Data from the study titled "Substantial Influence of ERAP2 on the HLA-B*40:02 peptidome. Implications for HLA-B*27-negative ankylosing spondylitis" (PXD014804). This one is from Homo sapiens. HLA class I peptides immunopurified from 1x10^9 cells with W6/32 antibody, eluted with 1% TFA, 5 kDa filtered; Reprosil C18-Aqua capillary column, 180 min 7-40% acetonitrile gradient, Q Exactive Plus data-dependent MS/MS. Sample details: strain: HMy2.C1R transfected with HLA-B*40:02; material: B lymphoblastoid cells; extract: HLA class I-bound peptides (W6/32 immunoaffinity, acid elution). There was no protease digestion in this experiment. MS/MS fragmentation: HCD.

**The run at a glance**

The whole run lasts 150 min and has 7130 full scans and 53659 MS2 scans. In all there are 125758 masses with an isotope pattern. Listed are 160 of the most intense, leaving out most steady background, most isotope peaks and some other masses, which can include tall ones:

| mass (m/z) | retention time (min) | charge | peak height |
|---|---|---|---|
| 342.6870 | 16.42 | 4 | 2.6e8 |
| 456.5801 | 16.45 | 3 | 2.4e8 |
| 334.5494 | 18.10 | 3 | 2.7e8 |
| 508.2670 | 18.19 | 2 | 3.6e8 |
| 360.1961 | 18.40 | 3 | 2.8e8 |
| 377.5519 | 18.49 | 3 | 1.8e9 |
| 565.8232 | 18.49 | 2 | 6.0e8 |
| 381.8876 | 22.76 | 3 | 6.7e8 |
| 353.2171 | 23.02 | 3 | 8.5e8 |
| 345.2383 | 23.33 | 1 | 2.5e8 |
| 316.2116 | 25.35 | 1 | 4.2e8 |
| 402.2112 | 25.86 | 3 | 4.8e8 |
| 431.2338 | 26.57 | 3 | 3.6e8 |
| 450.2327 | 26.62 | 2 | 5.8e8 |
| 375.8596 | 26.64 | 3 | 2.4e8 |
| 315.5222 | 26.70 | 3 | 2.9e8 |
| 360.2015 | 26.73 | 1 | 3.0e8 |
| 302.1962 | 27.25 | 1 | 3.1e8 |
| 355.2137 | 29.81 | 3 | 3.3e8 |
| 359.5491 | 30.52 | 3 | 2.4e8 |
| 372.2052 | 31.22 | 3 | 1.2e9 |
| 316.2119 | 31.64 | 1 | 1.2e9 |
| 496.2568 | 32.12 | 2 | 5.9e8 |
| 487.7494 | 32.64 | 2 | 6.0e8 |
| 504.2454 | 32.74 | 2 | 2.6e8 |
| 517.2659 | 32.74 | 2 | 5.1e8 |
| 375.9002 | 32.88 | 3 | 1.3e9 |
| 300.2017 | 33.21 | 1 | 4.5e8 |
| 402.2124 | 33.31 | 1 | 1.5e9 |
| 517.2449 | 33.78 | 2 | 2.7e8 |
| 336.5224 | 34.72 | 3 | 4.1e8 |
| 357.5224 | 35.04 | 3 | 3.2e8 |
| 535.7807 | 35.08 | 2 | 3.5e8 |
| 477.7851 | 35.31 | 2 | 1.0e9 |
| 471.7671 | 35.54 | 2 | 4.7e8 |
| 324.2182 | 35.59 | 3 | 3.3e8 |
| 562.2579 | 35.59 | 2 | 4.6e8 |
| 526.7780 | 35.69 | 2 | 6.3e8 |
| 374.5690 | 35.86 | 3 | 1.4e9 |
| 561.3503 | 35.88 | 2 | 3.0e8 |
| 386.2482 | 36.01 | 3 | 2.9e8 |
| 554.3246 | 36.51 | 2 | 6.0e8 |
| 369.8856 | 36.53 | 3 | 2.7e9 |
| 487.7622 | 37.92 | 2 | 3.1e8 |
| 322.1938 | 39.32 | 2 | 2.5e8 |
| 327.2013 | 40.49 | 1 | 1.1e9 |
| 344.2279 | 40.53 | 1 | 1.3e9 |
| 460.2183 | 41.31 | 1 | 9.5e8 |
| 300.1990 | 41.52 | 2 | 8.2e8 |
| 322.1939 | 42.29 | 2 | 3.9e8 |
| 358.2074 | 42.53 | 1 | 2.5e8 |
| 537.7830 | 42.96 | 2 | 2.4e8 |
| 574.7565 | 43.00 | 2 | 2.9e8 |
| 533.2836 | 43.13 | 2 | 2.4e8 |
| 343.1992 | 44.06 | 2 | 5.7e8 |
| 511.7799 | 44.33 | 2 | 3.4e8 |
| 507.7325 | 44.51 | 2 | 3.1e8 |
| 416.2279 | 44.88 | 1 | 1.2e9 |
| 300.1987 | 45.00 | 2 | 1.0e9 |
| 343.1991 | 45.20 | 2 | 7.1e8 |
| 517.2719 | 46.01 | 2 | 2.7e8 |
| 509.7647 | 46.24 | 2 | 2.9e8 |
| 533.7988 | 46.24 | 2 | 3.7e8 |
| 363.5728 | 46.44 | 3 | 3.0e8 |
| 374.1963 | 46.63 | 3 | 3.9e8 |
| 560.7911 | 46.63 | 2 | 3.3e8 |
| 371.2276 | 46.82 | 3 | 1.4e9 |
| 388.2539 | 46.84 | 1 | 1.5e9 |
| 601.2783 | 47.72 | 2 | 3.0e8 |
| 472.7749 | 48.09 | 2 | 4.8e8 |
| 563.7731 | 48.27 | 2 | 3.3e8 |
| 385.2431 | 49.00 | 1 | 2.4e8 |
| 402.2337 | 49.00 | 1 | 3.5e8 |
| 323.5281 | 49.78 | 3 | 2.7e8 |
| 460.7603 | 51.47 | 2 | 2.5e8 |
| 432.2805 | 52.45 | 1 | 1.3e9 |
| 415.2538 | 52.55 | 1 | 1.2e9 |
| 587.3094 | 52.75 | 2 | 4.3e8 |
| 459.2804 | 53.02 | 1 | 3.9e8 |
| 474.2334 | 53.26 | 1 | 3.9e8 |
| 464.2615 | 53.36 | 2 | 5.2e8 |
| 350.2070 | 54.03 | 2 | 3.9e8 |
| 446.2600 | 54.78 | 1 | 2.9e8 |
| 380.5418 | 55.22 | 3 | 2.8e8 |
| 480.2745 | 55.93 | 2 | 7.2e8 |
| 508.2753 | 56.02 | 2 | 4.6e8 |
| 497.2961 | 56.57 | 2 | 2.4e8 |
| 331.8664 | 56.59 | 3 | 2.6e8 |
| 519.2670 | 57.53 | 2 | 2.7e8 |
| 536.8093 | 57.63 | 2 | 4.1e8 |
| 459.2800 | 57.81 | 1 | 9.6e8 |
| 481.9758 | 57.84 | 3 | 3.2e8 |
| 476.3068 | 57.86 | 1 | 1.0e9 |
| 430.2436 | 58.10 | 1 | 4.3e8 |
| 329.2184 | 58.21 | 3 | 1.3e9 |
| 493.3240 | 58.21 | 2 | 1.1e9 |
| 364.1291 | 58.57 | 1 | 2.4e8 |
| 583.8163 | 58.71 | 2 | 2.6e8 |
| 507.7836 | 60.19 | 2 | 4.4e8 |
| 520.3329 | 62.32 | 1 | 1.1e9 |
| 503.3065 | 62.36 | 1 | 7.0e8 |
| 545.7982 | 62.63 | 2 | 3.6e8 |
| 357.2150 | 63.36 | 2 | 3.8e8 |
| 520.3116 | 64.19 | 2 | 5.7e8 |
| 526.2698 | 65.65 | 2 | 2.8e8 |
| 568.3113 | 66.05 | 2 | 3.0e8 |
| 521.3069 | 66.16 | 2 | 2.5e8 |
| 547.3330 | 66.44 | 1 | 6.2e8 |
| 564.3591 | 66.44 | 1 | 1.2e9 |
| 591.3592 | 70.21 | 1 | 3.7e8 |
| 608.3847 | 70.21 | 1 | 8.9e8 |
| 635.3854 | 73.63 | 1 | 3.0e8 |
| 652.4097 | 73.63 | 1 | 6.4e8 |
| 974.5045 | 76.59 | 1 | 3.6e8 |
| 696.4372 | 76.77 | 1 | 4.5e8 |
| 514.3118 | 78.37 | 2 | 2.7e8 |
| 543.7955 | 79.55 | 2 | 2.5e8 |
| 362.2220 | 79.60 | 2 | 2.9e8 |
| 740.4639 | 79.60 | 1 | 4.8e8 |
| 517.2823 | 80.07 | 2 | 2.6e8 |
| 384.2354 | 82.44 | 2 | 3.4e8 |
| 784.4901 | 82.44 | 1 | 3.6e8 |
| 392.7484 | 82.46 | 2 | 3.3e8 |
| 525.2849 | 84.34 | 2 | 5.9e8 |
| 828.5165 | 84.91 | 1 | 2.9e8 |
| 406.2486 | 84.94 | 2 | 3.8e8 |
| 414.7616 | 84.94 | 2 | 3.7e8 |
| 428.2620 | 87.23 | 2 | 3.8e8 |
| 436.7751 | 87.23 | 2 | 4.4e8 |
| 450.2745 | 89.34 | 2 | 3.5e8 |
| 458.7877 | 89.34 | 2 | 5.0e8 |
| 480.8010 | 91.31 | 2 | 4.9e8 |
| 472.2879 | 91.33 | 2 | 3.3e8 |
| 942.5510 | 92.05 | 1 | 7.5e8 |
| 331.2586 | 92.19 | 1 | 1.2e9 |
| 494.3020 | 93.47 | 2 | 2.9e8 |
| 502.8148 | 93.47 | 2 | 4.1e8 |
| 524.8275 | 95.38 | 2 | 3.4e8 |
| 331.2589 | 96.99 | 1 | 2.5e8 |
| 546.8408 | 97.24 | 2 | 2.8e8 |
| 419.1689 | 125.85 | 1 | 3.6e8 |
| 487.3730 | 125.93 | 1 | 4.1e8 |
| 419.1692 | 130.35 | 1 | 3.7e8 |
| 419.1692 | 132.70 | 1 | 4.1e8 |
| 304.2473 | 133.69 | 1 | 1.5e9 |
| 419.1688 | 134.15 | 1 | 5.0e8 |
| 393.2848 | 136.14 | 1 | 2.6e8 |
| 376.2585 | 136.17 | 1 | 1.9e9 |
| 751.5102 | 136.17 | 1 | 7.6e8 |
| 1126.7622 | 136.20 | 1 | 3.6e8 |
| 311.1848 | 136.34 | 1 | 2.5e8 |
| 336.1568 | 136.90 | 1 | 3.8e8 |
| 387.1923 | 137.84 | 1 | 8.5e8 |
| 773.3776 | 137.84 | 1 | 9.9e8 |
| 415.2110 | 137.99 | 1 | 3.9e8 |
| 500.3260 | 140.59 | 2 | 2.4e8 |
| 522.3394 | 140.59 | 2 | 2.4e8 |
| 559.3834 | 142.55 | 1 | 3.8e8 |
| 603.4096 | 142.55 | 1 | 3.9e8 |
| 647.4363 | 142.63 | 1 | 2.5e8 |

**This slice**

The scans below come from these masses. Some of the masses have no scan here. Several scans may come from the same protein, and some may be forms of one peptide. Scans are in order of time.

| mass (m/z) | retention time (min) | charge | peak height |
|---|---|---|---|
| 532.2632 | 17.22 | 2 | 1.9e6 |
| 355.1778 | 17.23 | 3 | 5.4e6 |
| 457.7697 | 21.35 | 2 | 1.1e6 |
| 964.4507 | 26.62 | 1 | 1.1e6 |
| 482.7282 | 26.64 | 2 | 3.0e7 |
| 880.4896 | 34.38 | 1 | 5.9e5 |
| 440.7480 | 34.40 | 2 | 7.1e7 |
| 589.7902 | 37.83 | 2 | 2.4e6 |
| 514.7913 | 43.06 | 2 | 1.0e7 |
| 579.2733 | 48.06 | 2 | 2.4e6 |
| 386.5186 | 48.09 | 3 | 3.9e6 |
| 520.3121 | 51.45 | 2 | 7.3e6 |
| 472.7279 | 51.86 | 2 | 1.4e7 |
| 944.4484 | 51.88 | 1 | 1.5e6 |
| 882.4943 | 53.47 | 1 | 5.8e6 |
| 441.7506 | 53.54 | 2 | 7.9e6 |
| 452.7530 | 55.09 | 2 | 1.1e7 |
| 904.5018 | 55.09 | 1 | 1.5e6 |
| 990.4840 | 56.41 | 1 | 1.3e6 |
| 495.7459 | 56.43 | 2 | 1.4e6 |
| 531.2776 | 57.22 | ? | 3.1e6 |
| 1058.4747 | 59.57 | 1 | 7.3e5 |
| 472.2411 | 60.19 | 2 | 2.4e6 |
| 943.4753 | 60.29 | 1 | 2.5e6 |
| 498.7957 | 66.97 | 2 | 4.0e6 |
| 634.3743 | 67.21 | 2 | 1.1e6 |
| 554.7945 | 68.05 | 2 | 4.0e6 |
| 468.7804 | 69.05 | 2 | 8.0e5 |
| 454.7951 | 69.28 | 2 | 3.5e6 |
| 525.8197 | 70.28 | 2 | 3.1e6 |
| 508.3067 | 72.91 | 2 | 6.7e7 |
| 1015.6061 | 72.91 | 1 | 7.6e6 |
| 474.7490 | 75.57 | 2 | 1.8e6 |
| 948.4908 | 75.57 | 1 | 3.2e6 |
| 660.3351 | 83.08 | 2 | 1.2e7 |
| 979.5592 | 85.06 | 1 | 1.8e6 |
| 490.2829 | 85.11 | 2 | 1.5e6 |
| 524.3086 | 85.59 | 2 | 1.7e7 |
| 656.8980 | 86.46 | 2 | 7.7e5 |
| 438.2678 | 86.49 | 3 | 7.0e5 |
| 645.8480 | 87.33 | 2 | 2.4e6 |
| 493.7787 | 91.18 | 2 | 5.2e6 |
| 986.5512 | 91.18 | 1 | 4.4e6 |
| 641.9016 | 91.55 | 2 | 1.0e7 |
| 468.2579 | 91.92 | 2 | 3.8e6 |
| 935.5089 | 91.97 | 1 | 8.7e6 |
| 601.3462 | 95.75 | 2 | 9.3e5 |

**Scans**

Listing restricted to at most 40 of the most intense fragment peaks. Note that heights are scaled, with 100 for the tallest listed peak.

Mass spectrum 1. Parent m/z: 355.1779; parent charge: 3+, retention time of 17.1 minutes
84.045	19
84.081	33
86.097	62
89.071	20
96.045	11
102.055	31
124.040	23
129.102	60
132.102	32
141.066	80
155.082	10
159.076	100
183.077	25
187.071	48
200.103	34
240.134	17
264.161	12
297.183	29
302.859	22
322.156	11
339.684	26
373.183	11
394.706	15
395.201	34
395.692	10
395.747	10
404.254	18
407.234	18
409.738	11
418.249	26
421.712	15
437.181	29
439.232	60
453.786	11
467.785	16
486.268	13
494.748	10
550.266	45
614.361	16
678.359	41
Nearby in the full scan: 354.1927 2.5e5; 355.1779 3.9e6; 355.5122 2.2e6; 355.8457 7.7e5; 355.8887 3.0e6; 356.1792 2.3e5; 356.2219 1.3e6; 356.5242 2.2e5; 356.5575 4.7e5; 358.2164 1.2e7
What each peak is:
322.156: y2 +RM[Oxidation]
437.181: y3 +D
550.266: y4 +I
678.359: y5 +K
339.684: y5(2+)
439.232: y7(2+) +AQ
187.071: b2 +GE
373.183: y3-CH4SO
486.268: y4-CH4SO
614.361: y5-CH4SO
394.706: y6-H2O(2+)
395.201: y6-NH3(2+)
407.234: y7-CH4SO(2+)
494.748: y8-H2O(2+)
159.076: a2
200.103: AQ internal
84.045: immonium E-H2O
84.081: immonium K-NH3
86.097: immonium L/I
102.055: immonium E
Assignment: GEAQKIDRM[Oxidation] (prob. 99%)

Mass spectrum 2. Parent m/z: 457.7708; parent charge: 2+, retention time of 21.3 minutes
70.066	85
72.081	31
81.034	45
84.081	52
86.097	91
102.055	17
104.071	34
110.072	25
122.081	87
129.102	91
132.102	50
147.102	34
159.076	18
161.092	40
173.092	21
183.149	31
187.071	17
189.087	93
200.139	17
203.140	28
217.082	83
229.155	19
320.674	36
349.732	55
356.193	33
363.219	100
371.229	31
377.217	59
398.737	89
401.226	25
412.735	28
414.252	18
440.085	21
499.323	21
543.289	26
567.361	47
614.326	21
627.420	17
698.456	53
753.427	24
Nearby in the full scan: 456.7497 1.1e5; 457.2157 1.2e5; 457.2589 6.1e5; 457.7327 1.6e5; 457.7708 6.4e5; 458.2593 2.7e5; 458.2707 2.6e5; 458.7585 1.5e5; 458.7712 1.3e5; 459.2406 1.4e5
What each peak is:
132.102: y1 +L
203.140: y2 +A
371.229: y4 +PA
499.323: y5 +K
627.420: y6 +K
698.456: y7 +A
349.732: y7(2+)
414.252: y8(2+) +E
217.082: b2 +SE
189.087: a2
70.066: immonium P
84.081: immonium K-NH3
86.097: immonium L/I
102.055: immonium E
Assignment: SEAKKPAAL (prob. 99%)

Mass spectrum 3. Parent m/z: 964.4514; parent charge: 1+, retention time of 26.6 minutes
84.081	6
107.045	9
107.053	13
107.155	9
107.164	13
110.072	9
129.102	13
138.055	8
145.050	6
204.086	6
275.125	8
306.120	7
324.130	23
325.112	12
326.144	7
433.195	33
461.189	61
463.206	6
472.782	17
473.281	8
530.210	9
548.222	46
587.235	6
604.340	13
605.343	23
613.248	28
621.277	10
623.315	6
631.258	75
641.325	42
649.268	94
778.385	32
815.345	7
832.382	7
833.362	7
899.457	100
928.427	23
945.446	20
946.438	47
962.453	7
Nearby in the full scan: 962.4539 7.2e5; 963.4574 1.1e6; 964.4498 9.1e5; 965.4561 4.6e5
What each peak is:
641.325: y6
778.385: y7 +H
324.130: b3 +GEH
461.189: b4 +H
548.222: b5 +S
649.268: b6 +T
623.315: y6-H2O
530.210: b5-H2O
631.258: b6-H2O
815.345: b8-H2O
433.195: a4
621.277: a6
946.438: precursor-H2O
275.125: HH internal
326.144: HST internal
463.206: HHST internal
110.072: immonium H
Assignment: GEHHSTPSL (prob. 99%)

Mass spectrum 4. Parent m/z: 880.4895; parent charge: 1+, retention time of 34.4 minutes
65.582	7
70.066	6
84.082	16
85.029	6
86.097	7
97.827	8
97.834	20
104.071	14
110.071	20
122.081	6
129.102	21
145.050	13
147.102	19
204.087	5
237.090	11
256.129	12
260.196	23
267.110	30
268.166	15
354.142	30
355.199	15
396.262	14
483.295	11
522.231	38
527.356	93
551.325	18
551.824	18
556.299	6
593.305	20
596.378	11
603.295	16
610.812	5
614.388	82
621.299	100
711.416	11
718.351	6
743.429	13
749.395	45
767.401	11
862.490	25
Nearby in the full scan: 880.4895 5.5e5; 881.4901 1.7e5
What each peak is:
260.196: y2 +KL
527.356: y5 +PAV
614.388: y6 +S
743.429: y7 +E
267.110: b2 +HE
354.142: b3 +S
522.231: b5 +PA
621.299: b6 +V
749.395: b7 +K
596.378: y6-H2O
603.295: b6-H2O
593.305: a6
256.129: SPA internal
268.166: PAV internal
355.199: SPAV internal
396.262: PAVK internal
70.066: immonium P
84.082: immonium K-NH3
86.097: immonium L/I
110.071: immonium H
Assignment: HESPAVKL (prob. 99%)

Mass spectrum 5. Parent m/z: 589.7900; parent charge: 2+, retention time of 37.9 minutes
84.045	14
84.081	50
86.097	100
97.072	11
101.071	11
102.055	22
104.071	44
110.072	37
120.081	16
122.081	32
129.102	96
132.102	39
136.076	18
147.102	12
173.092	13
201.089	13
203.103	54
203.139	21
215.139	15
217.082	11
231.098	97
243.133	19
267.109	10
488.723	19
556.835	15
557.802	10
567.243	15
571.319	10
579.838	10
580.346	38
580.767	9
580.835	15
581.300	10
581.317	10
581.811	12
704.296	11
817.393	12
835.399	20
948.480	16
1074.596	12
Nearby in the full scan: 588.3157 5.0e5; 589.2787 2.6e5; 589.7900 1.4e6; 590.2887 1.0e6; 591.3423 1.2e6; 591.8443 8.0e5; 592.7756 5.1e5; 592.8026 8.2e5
What each peak is:
132.102: y1 +L
203.139: y2 +A
835.399: y7
948.480: y8 +I
231.098: b2 +TE
488.723: b8(2+)
817.393: y7-H2O
203.103: a2
84.045: immonium E-H2O
84.081: immonium K-NH3
86.097: immonium L/I
102.055: immonium E
Assignment: TEINM[Oxidation]KNEAL (prob. 90%)

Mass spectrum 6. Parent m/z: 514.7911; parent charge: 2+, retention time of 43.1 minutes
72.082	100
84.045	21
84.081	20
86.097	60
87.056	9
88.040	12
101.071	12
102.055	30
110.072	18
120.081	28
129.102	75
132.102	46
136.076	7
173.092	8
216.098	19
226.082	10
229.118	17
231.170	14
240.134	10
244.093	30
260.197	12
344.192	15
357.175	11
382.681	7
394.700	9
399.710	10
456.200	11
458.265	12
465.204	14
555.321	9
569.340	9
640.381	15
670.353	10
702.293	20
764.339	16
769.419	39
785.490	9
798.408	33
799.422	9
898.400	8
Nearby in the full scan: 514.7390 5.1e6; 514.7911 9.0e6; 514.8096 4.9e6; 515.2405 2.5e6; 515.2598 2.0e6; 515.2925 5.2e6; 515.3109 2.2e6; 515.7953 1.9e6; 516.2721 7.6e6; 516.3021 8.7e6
What each peak is:
132.102: y1 +L
231.170: y2 +V
785.490: y7
244.093: b2 +NE
357.175: b3 +L
670.353: b6 +KGQ
798.408: b7 +Q
399.710: b7(2+)
226.082: b2-H2O
87.056: a1
216.098: a2
72.082: immonium V
84.045: immonium E-H2O
84.081: immonium K-NH3
86.097: immonium L/I
101.071: immonium Q
102.055: immonium E
Assignment: NELKGQQVL (prob. 99%)

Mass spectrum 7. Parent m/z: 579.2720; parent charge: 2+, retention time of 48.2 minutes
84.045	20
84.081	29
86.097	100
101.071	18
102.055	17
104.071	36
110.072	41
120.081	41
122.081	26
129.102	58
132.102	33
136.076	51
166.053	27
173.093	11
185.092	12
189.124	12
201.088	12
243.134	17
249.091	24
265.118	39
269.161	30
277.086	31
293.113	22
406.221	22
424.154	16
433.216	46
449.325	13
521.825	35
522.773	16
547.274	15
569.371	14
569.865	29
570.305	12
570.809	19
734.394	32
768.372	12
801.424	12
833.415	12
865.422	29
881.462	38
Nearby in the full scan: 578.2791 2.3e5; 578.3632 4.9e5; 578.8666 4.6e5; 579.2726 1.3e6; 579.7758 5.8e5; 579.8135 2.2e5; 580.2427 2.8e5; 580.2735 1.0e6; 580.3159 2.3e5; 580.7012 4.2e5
What each peak is:
132.102: y1 +L
269.161: y2 +H
406.221: y3 +H
734.394: y6 +SQI
881.462: y7 +F
277.086: b2 +M[Oxidation]E
424.154: b3 +F
249.091: a2
547.274: precursor-CH4SO(2+)
84.045: immonium E-H2O
86.097: immonium L/I
101.071: immonium Q
102.055: immonium E
110.072: immonium H
120.081: immonium F
Assignment: M[Oxidation]EFSQIHHL (prob. 99%)

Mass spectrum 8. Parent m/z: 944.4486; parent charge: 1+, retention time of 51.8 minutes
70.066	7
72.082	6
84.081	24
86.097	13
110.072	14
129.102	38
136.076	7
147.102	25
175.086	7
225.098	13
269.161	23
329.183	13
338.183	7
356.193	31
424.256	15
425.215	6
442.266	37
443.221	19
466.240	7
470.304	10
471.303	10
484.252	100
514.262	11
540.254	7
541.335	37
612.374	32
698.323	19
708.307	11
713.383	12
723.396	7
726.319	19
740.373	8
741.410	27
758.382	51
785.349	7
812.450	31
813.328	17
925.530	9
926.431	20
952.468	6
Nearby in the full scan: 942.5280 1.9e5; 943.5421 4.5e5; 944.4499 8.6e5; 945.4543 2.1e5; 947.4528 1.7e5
What each peak is:
356.193: y3 +HSL
443.221: y4 +S
514.262: y5 +A
758.382: y7 +PF
726.319: b7
338.183: y3-H2O
425.215: y4-H2O
740.373: y7-H2O
708.307: b7-H2O
698.323: a7
926.431: precursor-H2O
540.254: PFASH internal
70.066: immonium P
86.097: immonium L/I
110.072: immonium H
Assignment: GEPFASHSL (prob. 99%)

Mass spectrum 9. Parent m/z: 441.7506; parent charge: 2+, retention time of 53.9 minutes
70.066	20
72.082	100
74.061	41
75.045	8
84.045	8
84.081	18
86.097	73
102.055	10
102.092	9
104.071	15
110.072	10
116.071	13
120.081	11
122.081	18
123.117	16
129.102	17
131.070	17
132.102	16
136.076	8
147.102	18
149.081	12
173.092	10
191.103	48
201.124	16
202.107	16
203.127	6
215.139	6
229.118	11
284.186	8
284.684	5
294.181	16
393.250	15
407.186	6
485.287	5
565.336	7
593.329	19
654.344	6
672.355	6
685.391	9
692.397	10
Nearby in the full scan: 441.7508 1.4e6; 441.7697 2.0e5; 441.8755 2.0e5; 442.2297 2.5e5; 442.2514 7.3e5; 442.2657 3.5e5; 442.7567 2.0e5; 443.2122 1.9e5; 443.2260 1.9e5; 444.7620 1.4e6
What each peak is:
191.103: y2 +TA
229.118: b2 +VE
593.329: b6
692.397: b7 +V
173.092: y2-H2O
565.336: y6-H2O
201.124: a2
294.181: PPV internal
393.250: PPVV internal
70.066: immonium P
72.082: immonium V
74.061: immonium T
84.045: immonium E-H2O
102.055: immonium E
Assignment: VEAPPVVTA (prob. 90%)

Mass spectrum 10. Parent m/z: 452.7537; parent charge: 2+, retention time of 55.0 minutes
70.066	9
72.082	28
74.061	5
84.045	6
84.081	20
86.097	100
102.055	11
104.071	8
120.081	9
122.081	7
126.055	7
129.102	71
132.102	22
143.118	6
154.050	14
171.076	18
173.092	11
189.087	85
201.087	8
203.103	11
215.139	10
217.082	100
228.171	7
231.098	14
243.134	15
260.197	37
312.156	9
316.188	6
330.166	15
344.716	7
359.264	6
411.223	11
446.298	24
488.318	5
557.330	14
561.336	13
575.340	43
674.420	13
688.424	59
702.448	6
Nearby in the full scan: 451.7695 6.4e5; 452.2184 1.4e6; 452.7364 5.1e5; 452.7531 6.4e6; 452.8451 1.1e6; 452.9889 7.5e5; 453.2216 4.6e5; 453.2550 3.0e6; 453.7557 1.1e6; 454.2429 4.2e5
What each peak is:
132.102: y1 +I
260.197: y2 +K
359.264: y3 +V
446.298: y4 +S
575.340: y5 +E
688.424: y6 +I
344.716: y6(2+)
217.082: b2 +SE
330.166: b3 +I
215.139: y4-NH3(2+)
557.330: y5-H2O
312.156: b3-H2O
189.087: a2
228.171: VK internal
243.134: EI internal
72.082: immonium V
84.045: immonium E-H2O
84.081: immonium K-NH3
86.097: immonium L/I
102.055: immonium E
Assignment: SEIESVKI (prob. 99%)

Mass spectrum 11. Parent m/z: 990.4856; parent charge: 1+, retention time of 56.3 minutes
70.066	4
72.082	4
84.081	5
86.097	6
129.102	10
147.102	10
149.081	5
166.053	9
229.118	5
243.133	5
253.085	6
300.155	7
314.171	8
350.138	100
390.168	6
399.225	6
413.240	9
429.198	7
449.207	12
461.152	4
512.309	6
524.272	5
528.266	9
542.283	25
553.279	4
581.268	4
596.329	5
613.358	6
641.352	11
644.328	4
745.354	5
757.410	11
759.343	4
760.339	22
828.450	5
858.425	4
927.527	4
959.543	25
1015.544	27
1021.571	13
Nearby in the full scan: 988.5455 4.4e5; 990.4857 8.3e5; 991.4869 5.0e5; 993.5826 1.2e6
What each peak is:
166.053: y1 +M[Oxidation]
253.085: y2 +S
350.138: y3 +P
449.207: y4 +V
243.133: b2 +LE
314.171: b3 +A
413.240: b4 +V
542.283: b5 +E
641.352: b6 +V
524.272: b5-H2O
613.358: a6
229.118: VE internal
300.155: EAV internal
399.225: AVEV internal
429.198: EAVE internal
70.066: immonium P
72.082: immonium V
86.097: immonium L/I
Assignment: LEAVEVPSM[Oxidation] (prob. 99%)

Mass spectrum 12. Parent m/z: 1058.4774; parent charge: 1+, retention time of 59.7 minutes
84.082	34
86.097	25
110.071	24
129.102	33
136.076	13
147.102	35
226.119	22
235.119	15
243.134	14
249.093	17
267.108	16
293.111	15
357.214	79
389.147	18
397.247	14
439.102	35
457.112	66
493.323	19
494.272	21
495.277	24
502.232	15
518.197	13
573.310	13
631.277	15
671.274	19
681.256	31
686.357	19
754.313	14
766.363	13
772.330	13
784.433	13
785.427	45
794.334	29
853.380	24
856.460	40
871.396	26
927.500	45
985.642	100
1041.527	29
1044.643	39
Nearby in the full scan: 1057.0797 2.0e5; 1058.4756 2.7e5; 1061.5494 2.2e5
What each peak is:
766.363: y7
293.111: b2 +YE
681.256: b6-H2O
794.334: b7-H2O
86.097: immonium L/I
136.076: immonium Y
Assignment: YETM[Oxidation]GTIEV (prob. 60%); or something else (prob. 40%)

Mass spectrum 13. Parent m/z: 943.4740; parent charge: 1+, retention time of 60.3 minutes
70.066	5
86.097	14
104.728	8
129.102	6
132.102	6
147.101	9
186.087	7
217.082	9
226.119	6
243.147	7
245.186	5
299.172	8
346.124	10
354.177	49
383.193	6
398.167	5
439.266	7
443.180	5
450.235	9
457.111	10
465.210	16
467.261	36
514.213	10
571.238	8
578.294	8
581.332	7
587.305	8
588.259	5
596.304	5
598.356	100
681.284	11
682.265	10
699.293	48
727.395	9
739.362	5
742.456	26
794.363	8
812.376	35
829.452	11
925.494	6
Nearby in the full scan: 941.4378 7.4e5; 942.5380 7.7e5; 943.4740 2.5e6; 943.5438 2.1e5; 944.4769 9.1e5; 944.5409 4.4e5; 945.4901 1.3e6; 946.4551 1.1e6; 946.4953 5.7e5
What each peak is:
132.102: y1 +L
245.186: y2 +I
598.356: y6
727.395: y7 +E
217.082: b2 +SE
346.124: b3 +E
443.180: b4 +P
514.213: b5 +A
571.238: b6 +G
699.293: b7 +Q
812.376: b8 +I
581.332: y6-NH3
681.284: b7-H2O
682.265: b7-NH3
794.363: b8-H2O
186.087: GQ internal
226.119: PAG internal
299.172: GQI internal
354.177: PAGQ internal
467.261: PAGQI internal
70.066: immonium P
86.097: immonium L/I
Assignment: SEEPAGQIL (prob. 99%)

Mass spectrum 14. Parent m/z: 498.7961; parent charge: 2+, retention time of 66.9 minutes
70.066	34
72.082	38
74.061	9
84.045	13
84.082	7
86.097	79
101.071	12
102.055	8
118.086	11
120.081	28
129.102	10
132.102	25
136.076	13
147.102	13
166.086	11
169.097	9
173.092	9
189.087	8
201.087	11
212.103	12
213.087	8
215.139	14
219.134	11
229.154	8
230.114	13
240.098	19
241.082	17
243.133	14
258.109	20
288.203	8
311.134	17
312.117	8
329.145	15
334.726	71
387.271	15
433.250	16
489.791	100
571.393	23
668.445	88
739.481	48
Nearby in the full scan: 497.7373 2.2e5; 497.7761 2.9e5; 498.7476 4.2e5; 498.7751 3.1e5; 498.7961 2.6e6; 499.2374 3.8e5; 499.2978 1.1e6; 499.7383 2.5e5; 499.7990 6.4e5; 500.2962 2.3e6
What each peak is:
132.102: y1 +L
288.203: y2 +R
387.271: y3 +V
571.393: y5 +AL
668.445: y6 +P
334.726: y6(2+)
739.481: y7 +A
258.109: b2 +QE
329.145: b3 +A
433.250: b8(2+)
240.098: b2-H2O
241.082: b2-NH3
311.134: b3-H2O
312.117: b3-NH3
101.071: a1
230.114: a2
489.791: precursor-H2O(2+)
169.097: AP internal
173.092: EA-CO internal
201.087: EA internal
70.066: immonium P
72.082: immonium V
84.045: immonium E-H2O
86.097: immonium L/I
102.055: immonium E
Assignment: QEAPALVRL (prob. 99%)

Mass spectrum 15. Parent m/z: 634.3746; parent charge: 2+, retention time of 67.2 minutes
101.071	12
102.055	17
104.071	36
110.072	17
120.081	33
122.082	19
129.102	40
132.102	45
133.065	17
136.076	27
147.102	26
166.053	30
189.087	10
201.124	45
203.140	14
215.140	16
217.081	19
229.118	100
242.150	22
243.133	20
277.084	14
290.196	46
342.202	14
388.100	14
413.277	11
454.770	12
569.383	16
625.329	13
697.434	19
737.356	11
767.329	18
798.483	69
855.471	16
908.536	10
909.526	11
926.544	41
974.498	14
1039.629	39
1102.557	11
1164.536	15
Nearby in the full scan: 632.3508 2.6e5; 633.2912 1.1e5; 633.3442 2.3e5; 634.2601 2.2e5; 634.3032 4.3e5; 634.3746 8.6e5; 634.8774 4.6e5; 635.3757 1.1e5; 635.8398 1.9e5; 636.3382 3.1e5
What each peak is:
132.102: y1 +L
203.140: y2 +A
413.277: y4 +PI
569.383: y5 +R
697.434: y6 +Q
798.483: y7 +T
926.544: y8 +Q
1039.629: y9 +L
229.118: b2 +VE
342.202: b3 +L
855.471: b7
908.536: y8-H2O
909.526: y8-NH3
454.770: y8-H2O(2+)
201.124: a2
215.140: EL-CO internal
242.150: LQ internal
243.133: EL internal
101.071: immonium Q
102.055: immonium E
Assignment: VELQTQRPIAL (prob. 99%)

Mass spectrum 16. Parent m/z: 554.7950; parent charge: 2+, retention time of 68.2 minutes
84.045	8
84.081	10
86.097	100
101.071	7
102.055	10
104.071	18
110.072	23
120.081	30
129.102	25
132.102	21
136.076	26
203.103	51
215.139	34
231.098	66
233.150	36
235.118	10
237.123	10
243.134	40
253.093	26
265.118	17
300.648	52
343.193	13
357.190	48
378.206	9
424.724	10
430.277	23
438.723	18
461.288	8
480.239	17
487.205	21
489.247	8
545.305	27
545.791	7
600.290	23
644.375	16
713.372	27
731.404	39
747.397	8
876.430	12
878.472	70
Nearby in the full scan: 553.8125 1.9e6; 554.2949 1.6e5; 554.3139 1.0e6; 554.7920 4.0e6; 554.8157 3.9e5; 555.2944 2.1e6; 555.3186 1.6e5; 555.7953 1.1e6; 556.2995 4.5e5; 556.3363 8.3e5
What each peak is:
132.102: y1 +L
233.150: y2 +T
253.093: b2 +HD
487.205: b4 +PH
600.290: b5 +L
300.648: b5(2+)
713.372: b6 +L
357.190: b6(2+)
876.430: b7 +Y
438.723: b7(2+)
489.247: b8(2+) +T
215.139: y2-H2O
378.206: y3-H2O
480.239: b8-H2O(2+)
545.791: precursor-H2O(2+)
235.118: PH internal
237.123: YT-CO internal
265.118: YT internal
461.288: PHLL internal
86.097: immonium L/I
110.072: immonium H
136.076: immonium Y
Assignment: HDPHLLYTL (prob. 95%)
Apparently also in the isolation window: TEFSVDARAL (2+), giving b2 231.098, y4 430.277, y5 545.305, y6 644.375, y7 731.404, y8 878.472

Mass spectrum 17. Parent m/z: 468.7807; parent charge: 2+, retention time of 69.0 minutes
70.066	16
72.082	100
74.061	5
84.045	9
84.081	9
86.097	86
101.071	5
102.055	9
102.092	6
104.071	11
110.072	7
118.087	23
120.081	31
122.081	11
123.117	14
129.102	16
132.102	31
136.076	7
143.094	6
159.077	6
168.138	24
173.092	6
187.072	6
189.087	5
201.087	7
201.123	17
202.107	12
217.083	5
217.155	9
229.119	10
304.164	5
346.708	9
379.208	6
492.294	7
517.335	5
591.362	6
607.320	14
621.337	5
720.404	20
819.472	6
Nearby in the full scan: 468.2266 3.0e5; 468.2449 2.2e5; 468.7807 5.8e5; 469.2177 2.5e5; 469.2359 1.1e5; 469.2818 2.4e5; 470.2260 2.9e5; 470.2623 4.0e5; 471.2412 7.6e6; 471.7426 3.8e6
What each peak is:
118.087: y1 +V
217.155: y2 +V
229.119: b2 +DL
607.320: b5 +HQL
304.164: b5(2+)
720.404: b6 +L
819.472: b7 +V
201.123: a2
379.208: LHQ internal
492.294: LHQL internal
72.082: immonium V
84.045: immonium Q-NH3
86.097: immonium L/I
101.071: immonium Q
110.072: immonium H
Assignment: DLHQLLVV (prob. 70%); or something else (prob. 30%)

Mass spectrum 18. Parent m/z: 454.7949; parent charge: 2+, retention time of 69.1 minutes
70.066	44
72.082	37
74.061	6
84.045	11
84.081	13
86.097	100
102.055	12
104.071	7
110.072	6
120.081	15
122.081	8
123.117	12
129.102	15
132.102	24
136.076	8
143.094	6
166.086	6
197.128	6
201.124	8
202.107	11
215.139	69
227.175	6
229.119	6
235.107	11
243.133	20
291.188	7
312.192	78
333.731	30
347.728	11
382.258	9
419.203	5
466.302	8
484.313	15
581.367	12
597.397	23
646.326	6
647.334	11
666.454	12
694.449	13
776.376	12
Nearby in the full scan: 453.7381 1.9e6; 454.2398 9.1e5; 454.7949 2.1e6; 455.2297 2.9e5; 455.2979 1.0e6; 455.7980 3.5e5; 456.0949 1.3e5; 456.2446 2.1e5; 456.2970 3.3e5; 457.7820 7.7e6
What each peak is:
215.139: y2 +PV
312.192: y3 +P
666.454: y6 +KLL
333.731: y6(2+)
243.133: b2 +LE
484.313: b4 +KL
597.397: b5 +L
694.449: b6 +P
347.728: b6(2+)
197.128: y2-H2O
466.302: b4-H2O
227.175: LL internal
70.066: immonium P
72.082: immonium V
84.045: immonium E-H2O
84.081: immonium K-NH3
86.097: immonium L/I
102.055: immonium E
Assignment: LEKLLPPV (prob. 95%)

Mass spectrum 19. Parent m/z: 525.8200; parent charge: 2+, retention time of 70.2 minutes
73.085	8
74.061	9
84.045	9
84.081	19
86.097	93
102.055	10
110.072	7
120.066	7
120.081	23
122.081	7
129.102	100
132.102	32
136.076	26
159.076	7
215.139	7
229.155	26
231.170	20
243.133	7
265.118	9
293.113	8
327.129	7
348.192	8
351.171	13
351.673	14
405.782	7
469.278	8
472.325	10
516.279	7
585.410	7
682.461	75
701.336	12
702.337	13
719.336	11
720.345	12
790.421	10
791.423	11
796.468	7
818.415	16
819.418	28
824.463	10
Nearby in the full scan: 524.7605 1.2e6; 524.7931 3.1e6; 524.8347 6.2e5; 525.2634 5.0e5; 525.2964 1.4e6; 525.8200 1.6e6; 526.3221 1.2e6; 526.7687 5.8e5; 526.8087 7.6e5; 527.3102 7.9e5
What each peak is:
132.102: y1 +L
472.325: y4 +LRA
585.410: y5 +L
682.461: y6 +P
405.782: y7(2+) +K
84.045: a1
84.081: immonium K-NH3
86.097: immonium L/I
102.055: immonium E
Assignment: [Gln->pyro-Glu]-QEKPLLRAL (prob. 99%)

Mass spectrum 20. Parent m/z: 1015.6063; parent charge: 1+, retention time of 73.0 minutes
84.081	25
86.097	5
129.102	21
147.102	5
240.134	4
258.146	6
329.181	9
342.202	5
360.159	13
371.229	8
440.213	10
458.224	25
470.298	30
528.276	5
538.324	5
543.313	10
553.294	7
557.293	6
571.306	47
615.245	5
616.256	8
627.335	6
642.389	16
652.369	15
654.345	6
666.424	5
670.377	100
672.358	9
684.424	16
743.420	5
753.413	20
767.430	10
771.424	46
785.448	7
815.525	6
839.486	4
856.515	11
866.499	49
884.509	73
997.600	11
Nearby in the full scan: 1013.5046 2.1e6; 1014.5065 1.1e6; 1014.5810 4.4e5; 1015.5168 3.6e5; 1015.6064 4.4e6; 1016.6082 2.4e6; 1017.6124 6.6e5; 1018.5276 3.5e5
What each peak is:
815.525: y7
329.181: b3 +AEK
458.224: b4 +E
571.306: b5 +L
670.377: b6 +V
771.424: b7 +T
884.509: b8 +I
440.213: b4-H2O
553.294: b5-H2O
652.369: b6-H2O
753.413: b7-H2O
866.499: b8-H2O
543.313: a5
856.515: a8
997.600: precursor-H2O
240.134: EK-H2O internal
258.146: EK internal
342.202: ELV internal
371.229: KEL internal
470.298: KELV internal
84.081: immonium K-NH3
86.097: immonium L/I
Assignment: AEKELVTII (prob. 99%)

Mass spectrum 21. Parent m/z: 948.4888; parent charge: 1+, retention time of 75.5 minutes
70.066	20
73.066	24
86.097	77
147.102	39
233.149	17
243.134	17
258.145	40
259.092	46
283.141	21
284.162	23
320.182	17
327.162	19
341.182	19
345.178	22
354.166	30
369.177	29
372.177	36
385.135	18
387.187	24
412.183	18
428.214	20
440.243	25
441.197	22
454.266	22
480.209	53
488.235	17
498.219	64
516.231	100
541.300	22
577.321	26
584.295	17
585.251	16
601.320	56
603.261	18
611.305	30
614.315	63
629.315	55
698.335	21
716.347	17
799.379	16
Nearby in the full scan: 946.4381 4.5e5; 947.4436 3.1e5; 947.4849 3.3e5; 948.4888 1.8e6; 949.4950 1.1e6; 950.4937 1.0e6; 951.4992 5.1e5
What each peak is:
233.149: y2 +TL
320.182: y3 +S
577.321: y6 +SGL
259.092: b2 +EE
372.177: b3 +I
516.231: b5 +SG
629.315: b6 +L
716.347: b7 +S
441.197: b4-H2O
498.219: b5-H2O
611.305: b6-H2O
698.335: b7-H2O
799.379: b8-H2O
488.235: a5
601.320: a6
243.134: EI internal
258.145: ISG internal
345.178: SGLS internal
387.187: EISG internal
86.097: immonium L/I
Assignment: EEISGLSTL (prob. 99%)

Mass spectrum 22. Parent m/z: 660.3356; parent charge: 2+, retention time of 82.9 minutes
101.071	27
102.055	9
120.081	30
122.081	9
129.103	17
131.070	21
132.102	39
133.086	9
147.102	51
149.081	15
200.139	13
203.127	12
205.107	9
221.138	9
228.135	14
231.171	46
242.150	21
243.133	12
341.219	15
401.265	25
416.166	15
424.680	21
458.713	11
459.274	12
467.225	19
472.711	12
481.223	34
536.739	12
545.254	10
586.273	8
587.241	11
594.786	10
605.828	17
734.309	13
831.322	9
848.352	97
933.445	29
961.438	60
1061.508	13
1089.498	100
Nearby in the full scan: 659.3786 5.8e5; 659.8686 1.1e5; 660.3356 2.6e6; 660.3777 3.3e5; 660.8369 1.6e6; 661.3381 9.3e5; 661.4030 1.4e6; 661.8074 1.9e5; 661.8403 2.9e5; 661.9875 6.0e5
What each peak is:
132.102: y1 +L
231.171: y2 +V
587.241: b5
734.309: b6 +F
848.352: b7 +N
424.680: b7(2+)
961.438: b8 +I
481.223: b8(2+)
1089.498: b9 +Q
545.254: b9(2+)
594.786: b10(2+) +V
341.219: y3-H2O
831.322: b7-NH3
416.166: b7-NH3(2+)
472.711: b8-NH3(2+)
536.739: b9-NH3(2+)
586.273: b10-NH3(2+)
933.445: a8
1061.508: a9
200.139: NI-CO internal
228.135: NI internal
242.150: IQ internal
101.071: immonium Q
102.055: immonium E
120.081: immonium F
Assignment: GERDEFNIQVL (prob. 99%)

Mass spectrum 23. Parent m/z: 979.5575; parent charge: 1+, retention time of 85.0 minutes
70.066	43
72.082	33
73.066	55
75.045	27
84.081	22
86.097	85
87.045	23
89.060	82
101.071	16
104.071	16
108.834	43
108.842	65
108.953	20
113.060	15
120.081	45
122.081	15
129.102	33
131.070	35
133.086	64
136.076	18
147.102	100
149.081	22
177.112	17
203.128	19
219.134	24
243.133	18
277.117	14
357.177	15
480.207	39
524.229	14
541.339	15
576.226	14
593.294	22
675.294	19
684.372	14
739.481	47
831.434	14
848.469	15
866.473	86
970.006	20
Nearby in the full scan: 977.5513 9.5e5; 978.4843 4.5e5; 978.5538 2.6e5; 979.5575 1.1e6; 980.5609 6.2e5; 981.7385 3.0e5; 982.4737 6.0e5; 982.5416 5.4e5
What each peak is:
739.481: y7
480.207: b5
593.294: b6 +L
848.469: b8 +VR
831.434: b8-NH3
70.066: immonium P
72.082: immonium V
86.097: immonium L/I
101.071: immonium Q
Assignment: [Gln->pyro-Glu]-QEAPALVRL (prob. 98%)

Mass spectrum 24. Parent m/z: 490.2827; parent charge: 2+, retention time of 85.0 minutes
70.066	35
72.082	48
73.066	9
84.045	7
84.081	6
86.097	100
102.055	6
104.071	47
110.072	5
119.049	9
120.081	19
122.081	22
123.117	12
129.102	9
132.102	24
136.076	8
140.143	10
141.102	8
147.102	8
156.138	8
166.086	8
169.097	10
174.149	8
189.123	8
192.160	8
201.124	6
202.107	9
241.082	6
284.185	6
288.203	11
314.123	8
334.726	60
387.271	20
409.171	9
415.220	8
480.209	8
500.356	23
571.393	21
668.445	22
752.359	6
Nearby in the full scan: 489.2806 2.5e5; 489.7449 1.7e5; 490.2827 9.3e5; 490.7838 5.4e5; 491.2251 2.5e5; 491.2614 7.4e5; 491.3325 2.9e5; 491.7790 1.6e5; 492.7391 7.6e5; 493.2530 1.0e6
Compared with scan 14, this peptide measures about 17.03 Da lighter. Shared peaks include scan 14's y1, y2, y3, y5, y6 and y6(2+). Shifted by that mass: that scan's b2 to 241.082.
What each peak is:
132.102: y1 +L
288.203: y2 +R
387.271: y3 +V
500.356: y4 +L
571.393: y5 +A
668.445: y6 +P
334.726: y6(2+)
241.082: b2 +[Gln->pyro-Glu]-QE
409.171: b4 +AP
480.209: b5 +A
84.045: a1
141.102: AP-CO internal
169.097: AP internal
70.066: immonium P
72.082: immonium V
86.097: immonium L/I
102.055: immonium E
Assignment: [Gln->pyro-Glu]-QEAPALVRL (prob. 99%)

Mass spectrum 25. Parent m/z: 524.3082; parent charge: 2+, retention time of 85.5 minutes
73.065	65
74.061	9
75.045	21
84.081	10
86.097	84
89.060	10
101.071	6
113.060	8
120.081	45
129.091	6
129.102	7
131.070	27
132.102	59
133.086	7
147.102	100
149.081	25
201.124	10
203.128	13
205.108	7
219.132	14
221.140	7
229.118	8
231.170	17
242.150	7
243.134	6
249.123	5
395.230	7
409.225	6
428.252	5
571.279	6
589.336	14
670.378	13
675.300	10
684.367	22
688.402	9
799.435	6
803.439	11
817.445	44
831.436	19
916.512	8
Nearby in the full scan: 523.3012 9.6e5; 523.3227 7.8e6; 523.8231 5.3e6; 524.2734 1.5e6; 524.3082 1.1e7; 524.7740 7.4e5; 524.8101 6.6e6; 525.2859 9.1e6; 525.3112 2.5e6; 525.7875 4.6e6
What each peak is:
132.102: y1 +L
231.170: y2 +V
229.118: b2 +VE
428.252: b4 +KA
670.378: b6 +IE
817.445: b7 +F
409.225: b7(2+)
916.512: b8 +V
799.435: b7-H2O
201.124: a2
84.081: immonium K-NH3
86.097: immonium L/I
120.081: immonium F
Assignment: VEKAIEFVL (prob. 99%)

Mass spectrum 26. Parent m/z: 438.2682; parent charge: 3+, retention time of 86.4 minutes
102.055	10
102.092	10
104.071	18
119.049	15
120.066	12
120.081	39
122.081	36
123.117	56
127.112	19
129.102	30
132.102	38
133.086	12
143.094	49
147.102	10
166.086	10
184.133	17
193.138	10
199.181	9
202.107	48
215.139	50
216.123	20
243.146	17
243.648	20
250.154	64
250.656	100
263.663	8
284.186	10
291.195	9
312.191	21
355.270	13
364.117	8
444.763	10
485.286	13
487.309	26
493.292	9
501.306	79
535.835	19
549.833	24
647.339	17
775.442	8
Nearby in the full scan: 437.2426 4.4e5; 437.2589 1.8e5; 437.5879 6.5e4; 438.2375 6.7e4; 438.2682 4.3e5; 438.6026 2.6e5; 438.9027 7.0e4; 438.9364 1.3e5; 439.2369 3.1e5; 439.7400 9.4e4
Compared with scan 18, the neutral mass is about 404.21 Da heavier. Shared peaks include scan 18's y2 and y3. Shifted by that mass, divided by the ion's charge: scan 18's b2 to 647.339 (b5 here), b6(2+) to 549.833 (b9(2+) here).
What each peak is:
215.139: y2 +PV
312.191: y3 +P
647.339: b5
775.442: b6 +K
444.763: b7(2+) +L
501.306: b8(2+) +L
549.833: b9(2+) +P
355.270: KLL internal
102.055: immonium E
120.081: immonium F
Assignment: KEFLEKLLPPV (prob. 99%)

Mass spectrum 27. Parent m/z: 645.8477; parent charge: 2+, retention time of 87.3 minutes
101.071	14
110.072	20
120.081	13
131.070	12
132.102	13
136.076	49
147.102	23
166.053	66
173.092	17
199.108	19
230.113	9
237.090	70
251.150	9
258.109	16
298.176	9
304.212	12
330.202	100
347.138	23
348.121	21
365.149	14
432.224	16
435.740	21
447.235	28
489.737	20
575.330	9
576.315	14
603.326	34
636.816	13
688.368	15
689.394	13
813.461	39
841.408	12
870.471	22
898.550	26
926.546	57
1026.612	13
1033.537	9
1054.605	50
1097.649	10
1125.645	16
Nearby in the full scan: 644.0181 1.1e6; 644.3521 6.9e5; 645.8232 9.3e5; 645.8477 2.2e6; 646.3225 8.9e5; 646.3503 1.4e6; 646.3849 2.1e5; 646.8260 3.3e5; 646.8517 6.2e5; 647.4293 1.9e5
What each peak is:
166.053: y1 +M[Oxidation]
237.090: y2 +A
365.149: y3 +Q
688.368: y6 +PLI
603.326: b5
813.461: b7 +PL
926.546: b8 +I
1054.605: b9 +Q
1125.645: b10 +A
173.092: y2-CH4SO
347.138: y3-H2O
348.121: y3-NH3
575.330: a5
898.550: a8
1026.612: a9
1097.649: a10
101.071: immonium Q
120.081: immonium F
Assignment: GERLFPLIQAM[Oxidation] (prob. 99%)

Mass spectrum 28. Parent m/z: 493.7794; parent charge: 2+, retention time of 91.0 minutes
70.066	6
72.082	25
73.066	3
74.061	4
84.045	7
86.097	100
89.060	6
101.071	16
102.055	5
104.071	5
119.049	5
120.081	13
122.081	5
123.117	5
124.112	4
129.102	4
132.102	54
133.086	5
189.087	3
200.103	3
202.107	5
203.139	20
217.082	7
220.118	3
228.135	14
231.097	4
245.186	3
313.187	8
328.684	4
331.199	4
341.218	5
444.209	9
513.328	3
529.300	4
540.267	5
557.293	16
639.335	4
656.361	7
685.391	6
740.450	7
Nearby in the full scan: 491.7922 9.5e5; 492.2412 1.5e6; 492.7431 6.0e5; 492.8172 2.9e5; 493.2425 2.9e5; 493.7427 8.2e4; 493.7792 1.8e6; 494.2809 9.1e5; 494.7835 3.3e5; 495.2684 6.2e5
What each peak is:
132.102: y1 +L
203.139: y2 +A
331.199: y3 +Q
217.082: b2 +TD
444.209: b4 +LN
557.293: b5 +L
656.361: b6 +V
313.187: y3-H2O
540.267: b5-NH3
639.335: b6-NH3
74.061: a1
189.087: a2
529.300: a5
200.103: QA internal
228.135: LN internal
341.218: LNL internal
72.082: immonium V
84.045: immonium Q-NH3
86.097: immonium L/I
101.071: immonium Q
Assignment: TDLNLVQAL (prob. 95%)

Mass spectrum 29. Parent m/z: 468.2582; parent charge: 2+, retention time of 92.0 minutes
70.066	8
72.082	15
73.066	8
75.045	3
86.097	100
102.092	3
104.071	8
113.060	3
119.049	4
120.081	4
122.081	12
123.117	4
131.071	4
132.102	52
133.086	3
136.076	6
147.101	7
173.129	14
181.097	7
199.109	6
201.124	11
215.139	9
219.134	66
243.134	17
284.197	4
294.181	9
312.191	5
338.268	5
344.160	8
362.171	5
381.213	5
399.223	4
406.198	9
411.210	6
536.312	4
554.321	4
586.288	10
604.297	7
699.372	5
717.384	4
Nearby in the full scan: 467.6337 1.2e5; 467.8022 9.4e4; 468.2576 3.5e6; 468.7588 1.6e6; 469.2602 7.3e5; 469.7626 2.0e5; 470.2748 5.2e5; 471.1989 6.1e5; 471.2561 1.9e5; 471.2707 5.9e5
What each peak is:
132.102: y1 +L
219.134: y2 +S
243.134: b2 +LE
406.198: b3 +Y
604.297: b5 +PT
717.384: b6 +I
201.124: y2-H2O
586.288: b5-H2O
699.372: b6-H2O
215.139: a2
181.097: PT-H2O internal
199.109: PT internal
294.181: PTI-H2O internal
312.191: PTI internal
344.160: YPT-H2O internal
362.171: YPT internal
399.223: PTIS internal
70.066: immonium P
86.097: immonium L/I
136.076: immonium Y
Assignment: LEYPTISL (prob. 99%)

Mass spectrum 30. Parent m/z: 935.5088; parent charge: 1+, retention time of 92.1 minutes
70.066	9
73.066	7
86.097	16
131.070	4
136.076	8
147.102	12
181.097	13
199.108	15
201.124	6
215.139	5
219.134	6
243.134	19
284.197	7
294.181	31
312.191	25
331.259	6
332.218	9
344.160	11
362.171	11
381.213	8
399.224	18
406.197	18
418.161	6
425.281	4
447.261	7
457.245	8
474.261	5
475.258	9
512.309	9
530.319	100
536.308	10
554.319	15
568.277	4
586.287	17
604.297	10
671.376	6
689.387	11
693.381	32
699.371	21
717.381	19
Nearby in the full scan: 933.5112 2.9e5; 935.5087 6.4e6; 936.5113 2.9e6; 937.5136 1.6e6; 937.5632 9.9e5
Same neutral mass as scan 29, in a different charge state and at about the same time. The peaks in common include scan 29's b2, b3, b5, b6 and y2.
What each peak is:
219.134: y2 +SL
332.218: y3 +I
530.319: y5 +PT
693.381: y6 +Y
243.134: b2 +LE
406.197: b3 +Y
604.297: b5 +PT
717.381: b6 +I
201.124: y2-H2O
512.309: y5-H2O
586.287: b5-H2O
699.371: b6-H2O
215.139: a2
689.387: a6
181.097: PT-H2O internal
199.108: PT internal
294.181: PTI-H2O internal
312.191: PTI internal
344.160: YPT-H2O internal
362.171: YPT internal
399.224: PTIS internal
475.258: YPTI internal
70.066: immonium P
86.097: immonium L/I
136.076: immonium Y
Assignment: LEYPTISL (prob. 99%)

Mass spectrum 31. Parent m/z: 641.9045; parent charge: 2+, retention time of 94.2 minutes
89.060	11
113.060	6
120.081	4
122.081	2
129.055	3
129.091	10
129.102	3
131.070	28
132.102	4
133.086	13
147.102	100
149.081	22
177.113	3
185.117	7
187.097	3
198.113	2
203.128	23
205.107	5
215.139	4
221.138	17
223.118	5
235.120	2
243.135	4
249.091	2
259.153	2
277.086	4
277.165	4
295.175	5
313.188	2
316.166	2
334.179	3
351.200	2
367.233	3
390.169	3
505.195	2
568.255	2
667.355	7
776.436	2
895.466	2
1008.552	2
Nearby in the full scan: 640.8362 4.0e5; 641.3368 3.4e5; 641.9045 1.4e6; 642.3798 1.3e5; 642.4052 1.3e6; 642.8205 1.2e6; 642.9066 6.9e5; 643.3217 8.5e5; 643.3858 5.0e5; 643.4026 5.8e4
What each peak is: -
Assignment: none found

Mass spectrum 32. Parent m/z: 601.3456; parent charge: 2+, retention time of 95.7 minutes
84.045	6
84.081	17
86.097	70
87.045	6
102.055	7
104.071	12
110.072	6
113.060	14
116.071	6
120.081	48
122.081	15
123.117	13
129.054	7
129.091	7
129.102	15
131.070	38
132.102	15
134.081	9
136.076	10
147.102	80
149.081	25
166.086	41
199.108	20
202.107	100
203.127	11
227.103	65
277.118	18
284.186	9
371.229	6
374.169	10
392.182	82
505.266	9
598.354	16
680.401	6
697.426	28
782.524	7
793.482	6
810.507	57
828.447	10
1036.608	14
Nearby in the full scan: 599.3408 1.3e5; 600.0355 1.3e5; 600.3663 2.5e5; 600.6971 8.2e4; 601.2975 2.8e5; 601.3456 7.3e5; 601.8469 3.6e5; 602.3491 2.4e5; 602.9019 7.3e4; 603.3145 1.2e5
What each peak is:
166.086: y1 +F
392.182: y3 +PE
505.266: y4 +L
371.229: b3 +KEL
598.354: b5 +NI
697.426: b6 +V
810.507: b7 +L
1036.608: b9 +PE
277.118: y2-H2O
374.169: y3-H2O
680.401: b6-NH3
793.482: b7-NH3
199.108: PE-CO internal
227.103: PE internal
84.045: immonium E-H2O
84.081: immonium K-NH3
86.097: immonium L/I
102.055: immonium E
120.081: immonium F
Assignment: KELNIVLPEF (prob. 99%)

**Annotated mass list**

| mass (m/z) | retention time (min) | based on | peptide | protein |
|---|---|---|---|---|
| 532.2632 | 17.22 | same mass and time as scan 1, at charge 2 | GEAQKIDRM[Oxidation] | CYTH1 (or a close relative) |
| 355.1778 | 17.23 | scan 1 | GEAQKIDRM[Oxidation] | CYTH1 (or a close relative) |
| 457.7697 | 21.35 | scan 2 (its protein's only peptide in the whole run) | SEAKKPAAL | MAP1B (rests on one peptide) |
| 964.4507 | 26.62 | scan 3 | GEHHSTPSL | MYB |
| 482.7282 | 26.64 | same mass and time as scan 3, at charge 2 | GEHHSTPSL | MYB |
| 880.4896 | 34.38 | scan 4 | HESPAVKL | CDC7 |
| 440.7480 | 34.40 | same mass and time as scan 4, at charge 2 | HESPAVKL | CDC7 |
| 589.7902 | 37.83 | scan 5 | TEINM[Oxidation]KNEAL | LRRC49 |
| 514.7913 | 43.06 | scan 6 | NELKGQQVL | MYB |
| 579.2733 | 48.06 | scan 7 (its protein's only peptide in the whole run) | M[Oxidation]EFSQIHHL | ZNF710 (rests on one peptide) |
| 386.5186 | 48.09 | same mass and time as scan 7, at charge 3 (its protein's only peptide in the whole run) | M[Oxidation]EFSQIHHL | ZNF710 (rests on one peptide) |
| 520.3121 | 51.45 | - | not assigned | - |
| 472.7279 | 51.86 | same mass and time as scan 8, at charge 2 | GEPFASHSL | RBM41 |
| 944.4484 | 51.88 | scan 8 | GEPFASHSL | RBM41 |
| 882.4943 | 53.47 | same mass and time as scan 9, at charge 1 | VEAPPVVTA | SYNJ2 |
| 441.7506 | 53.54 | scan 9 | VEAPPVVTA | SYNJ2 |
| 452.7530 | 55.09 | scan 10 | SEIESVKI | CENPU |
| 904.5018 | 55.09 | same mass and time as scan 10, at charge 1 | SEIESVKI | CENPU |
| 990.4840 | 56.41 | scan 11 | LEAVEVPSM[Oxidation] | SRRM2 |
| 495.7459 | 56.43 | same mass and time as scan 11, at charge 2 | LEAVEVPSM[Oxidation] | SRRM2 |
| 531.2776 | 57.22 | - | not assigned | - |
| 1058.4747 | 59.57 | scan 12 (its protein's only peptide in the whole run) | YETM[Oxidation]GTIEV (uncertain) | TOMM70, if the peptide is right (rests on one peptide) |
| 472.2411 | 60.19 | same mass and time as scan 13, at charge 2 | SEEPAGQIL | SRRM2 |
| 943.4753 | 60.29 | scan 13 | SEEPAGQIL | SRRM2 |
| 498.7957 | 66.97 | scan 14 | QEAPALVRL | AP5B1 |
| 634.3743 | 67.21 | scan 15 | VELQTQRPIAL | HBS1L |
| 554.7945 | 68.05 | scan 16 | HDPHLLYTL | RABGGTB |
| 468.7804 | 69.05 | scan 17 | DLHQLLVV (uncertain) | - |
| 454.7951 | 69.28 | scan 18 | LEKLLPPV | LYPLA2 |
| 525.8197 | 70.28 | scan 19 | [Gln->pyro-Glu]-QEKPLLRAL | FADS2 |
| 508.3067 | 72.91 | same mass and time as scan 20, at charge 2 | AEKELVTII | GINS2 |
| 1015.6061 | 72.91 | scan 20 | AEKELVTII | GINS2 |
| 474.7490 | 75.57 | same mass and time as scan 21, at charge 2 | EEISGLSTL | LRRC49 |
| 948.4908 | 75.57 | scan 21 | EEISGLSTL | LRRC49 |
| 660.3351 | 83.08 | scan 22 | GERDEFNIQVL | CYTH1 |
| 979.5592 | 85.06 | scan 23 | [Gln->pyro-Glu]-QEAPALVRL | AP5B1 |
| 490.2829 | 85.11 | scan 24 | [Gln->pyro-Glu]-QEAPALVRL | AP5B1 |
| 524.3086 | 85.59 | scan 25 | VEKAIEFVL | RABGGTB |
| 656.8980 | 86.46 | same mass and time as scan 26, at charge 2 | KEFLEKLLPPV | LYPLA2 |
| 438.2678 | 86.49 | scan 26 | KEFLEKLLPPV | LYPLA2 |
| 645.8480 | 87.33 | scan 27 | GERLFPLIQAM[Oxidation] | PABPC1 (or a close relative) |
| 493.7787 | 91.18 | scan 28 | TDLNLVQAL | CYTH1 (or a close relative) |
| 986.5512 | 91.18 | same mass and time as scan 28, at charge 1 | TDLNLVQAL | CYTH1 (or a close relative) |
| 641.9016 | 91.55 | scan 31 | not assigned | - |
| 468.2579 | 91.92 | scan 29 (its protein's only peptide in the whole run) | LEYPTISL | CLNS1A (rests on one peptide) |
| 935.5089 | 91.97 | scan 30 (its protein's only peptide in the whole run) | LEYPTISL | CLNS1A (rests on one peptide) |
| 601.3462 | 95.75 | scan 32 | KELNIVLPEF | CENPU |

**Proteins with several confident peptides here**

- Scans 1, 22 and 28: 3 peptides of Cytohesin-1 (CYTH1, Q15438). These scans cover residues 117-127, 137-145 and 156-164 of its 398 residues. 2 of the peptides could also come from a close relative.
- Scans 3 and 6: 2 peptides of Transcriptional activator Myb (MYB, P10242). These scans cover residues 307-315 and 349-357 of its 640 residues.
- Scans 5 and 21: 2 peptides of Leucine-rich repeat-containing protein 49 (LRRC49, Q8IUZ0). These scans cover residues 147-155 and 640-649 of its 686 residues.
- Scans 10 and 32: 2 peptides of Centromere protein U (CENPU, Q71F23). These scans cover residues 116-123 and 249-258 of its 418 residues.
- Scans 11 and 13: 2 peptides of Serine/arginine repetitive matrix protein 2 (SRRM2, Q9UQ35). These scans cover residues 1245-1253 and 1293-1301 of its 2752 residues.
- Scans 16 and 25: 2 peptides of Geranylgeranyl transferase type-2 subunit beta (RABGGTB, P53611). These scans cover residues 91-99 and 164-172 of its 331 residues.
- Scans 18 and 26: 2 peptides of Acyl-protein thioesterase 2 (LYPLA2, O95372). These scans cover residues 221-231 of its 231 residues.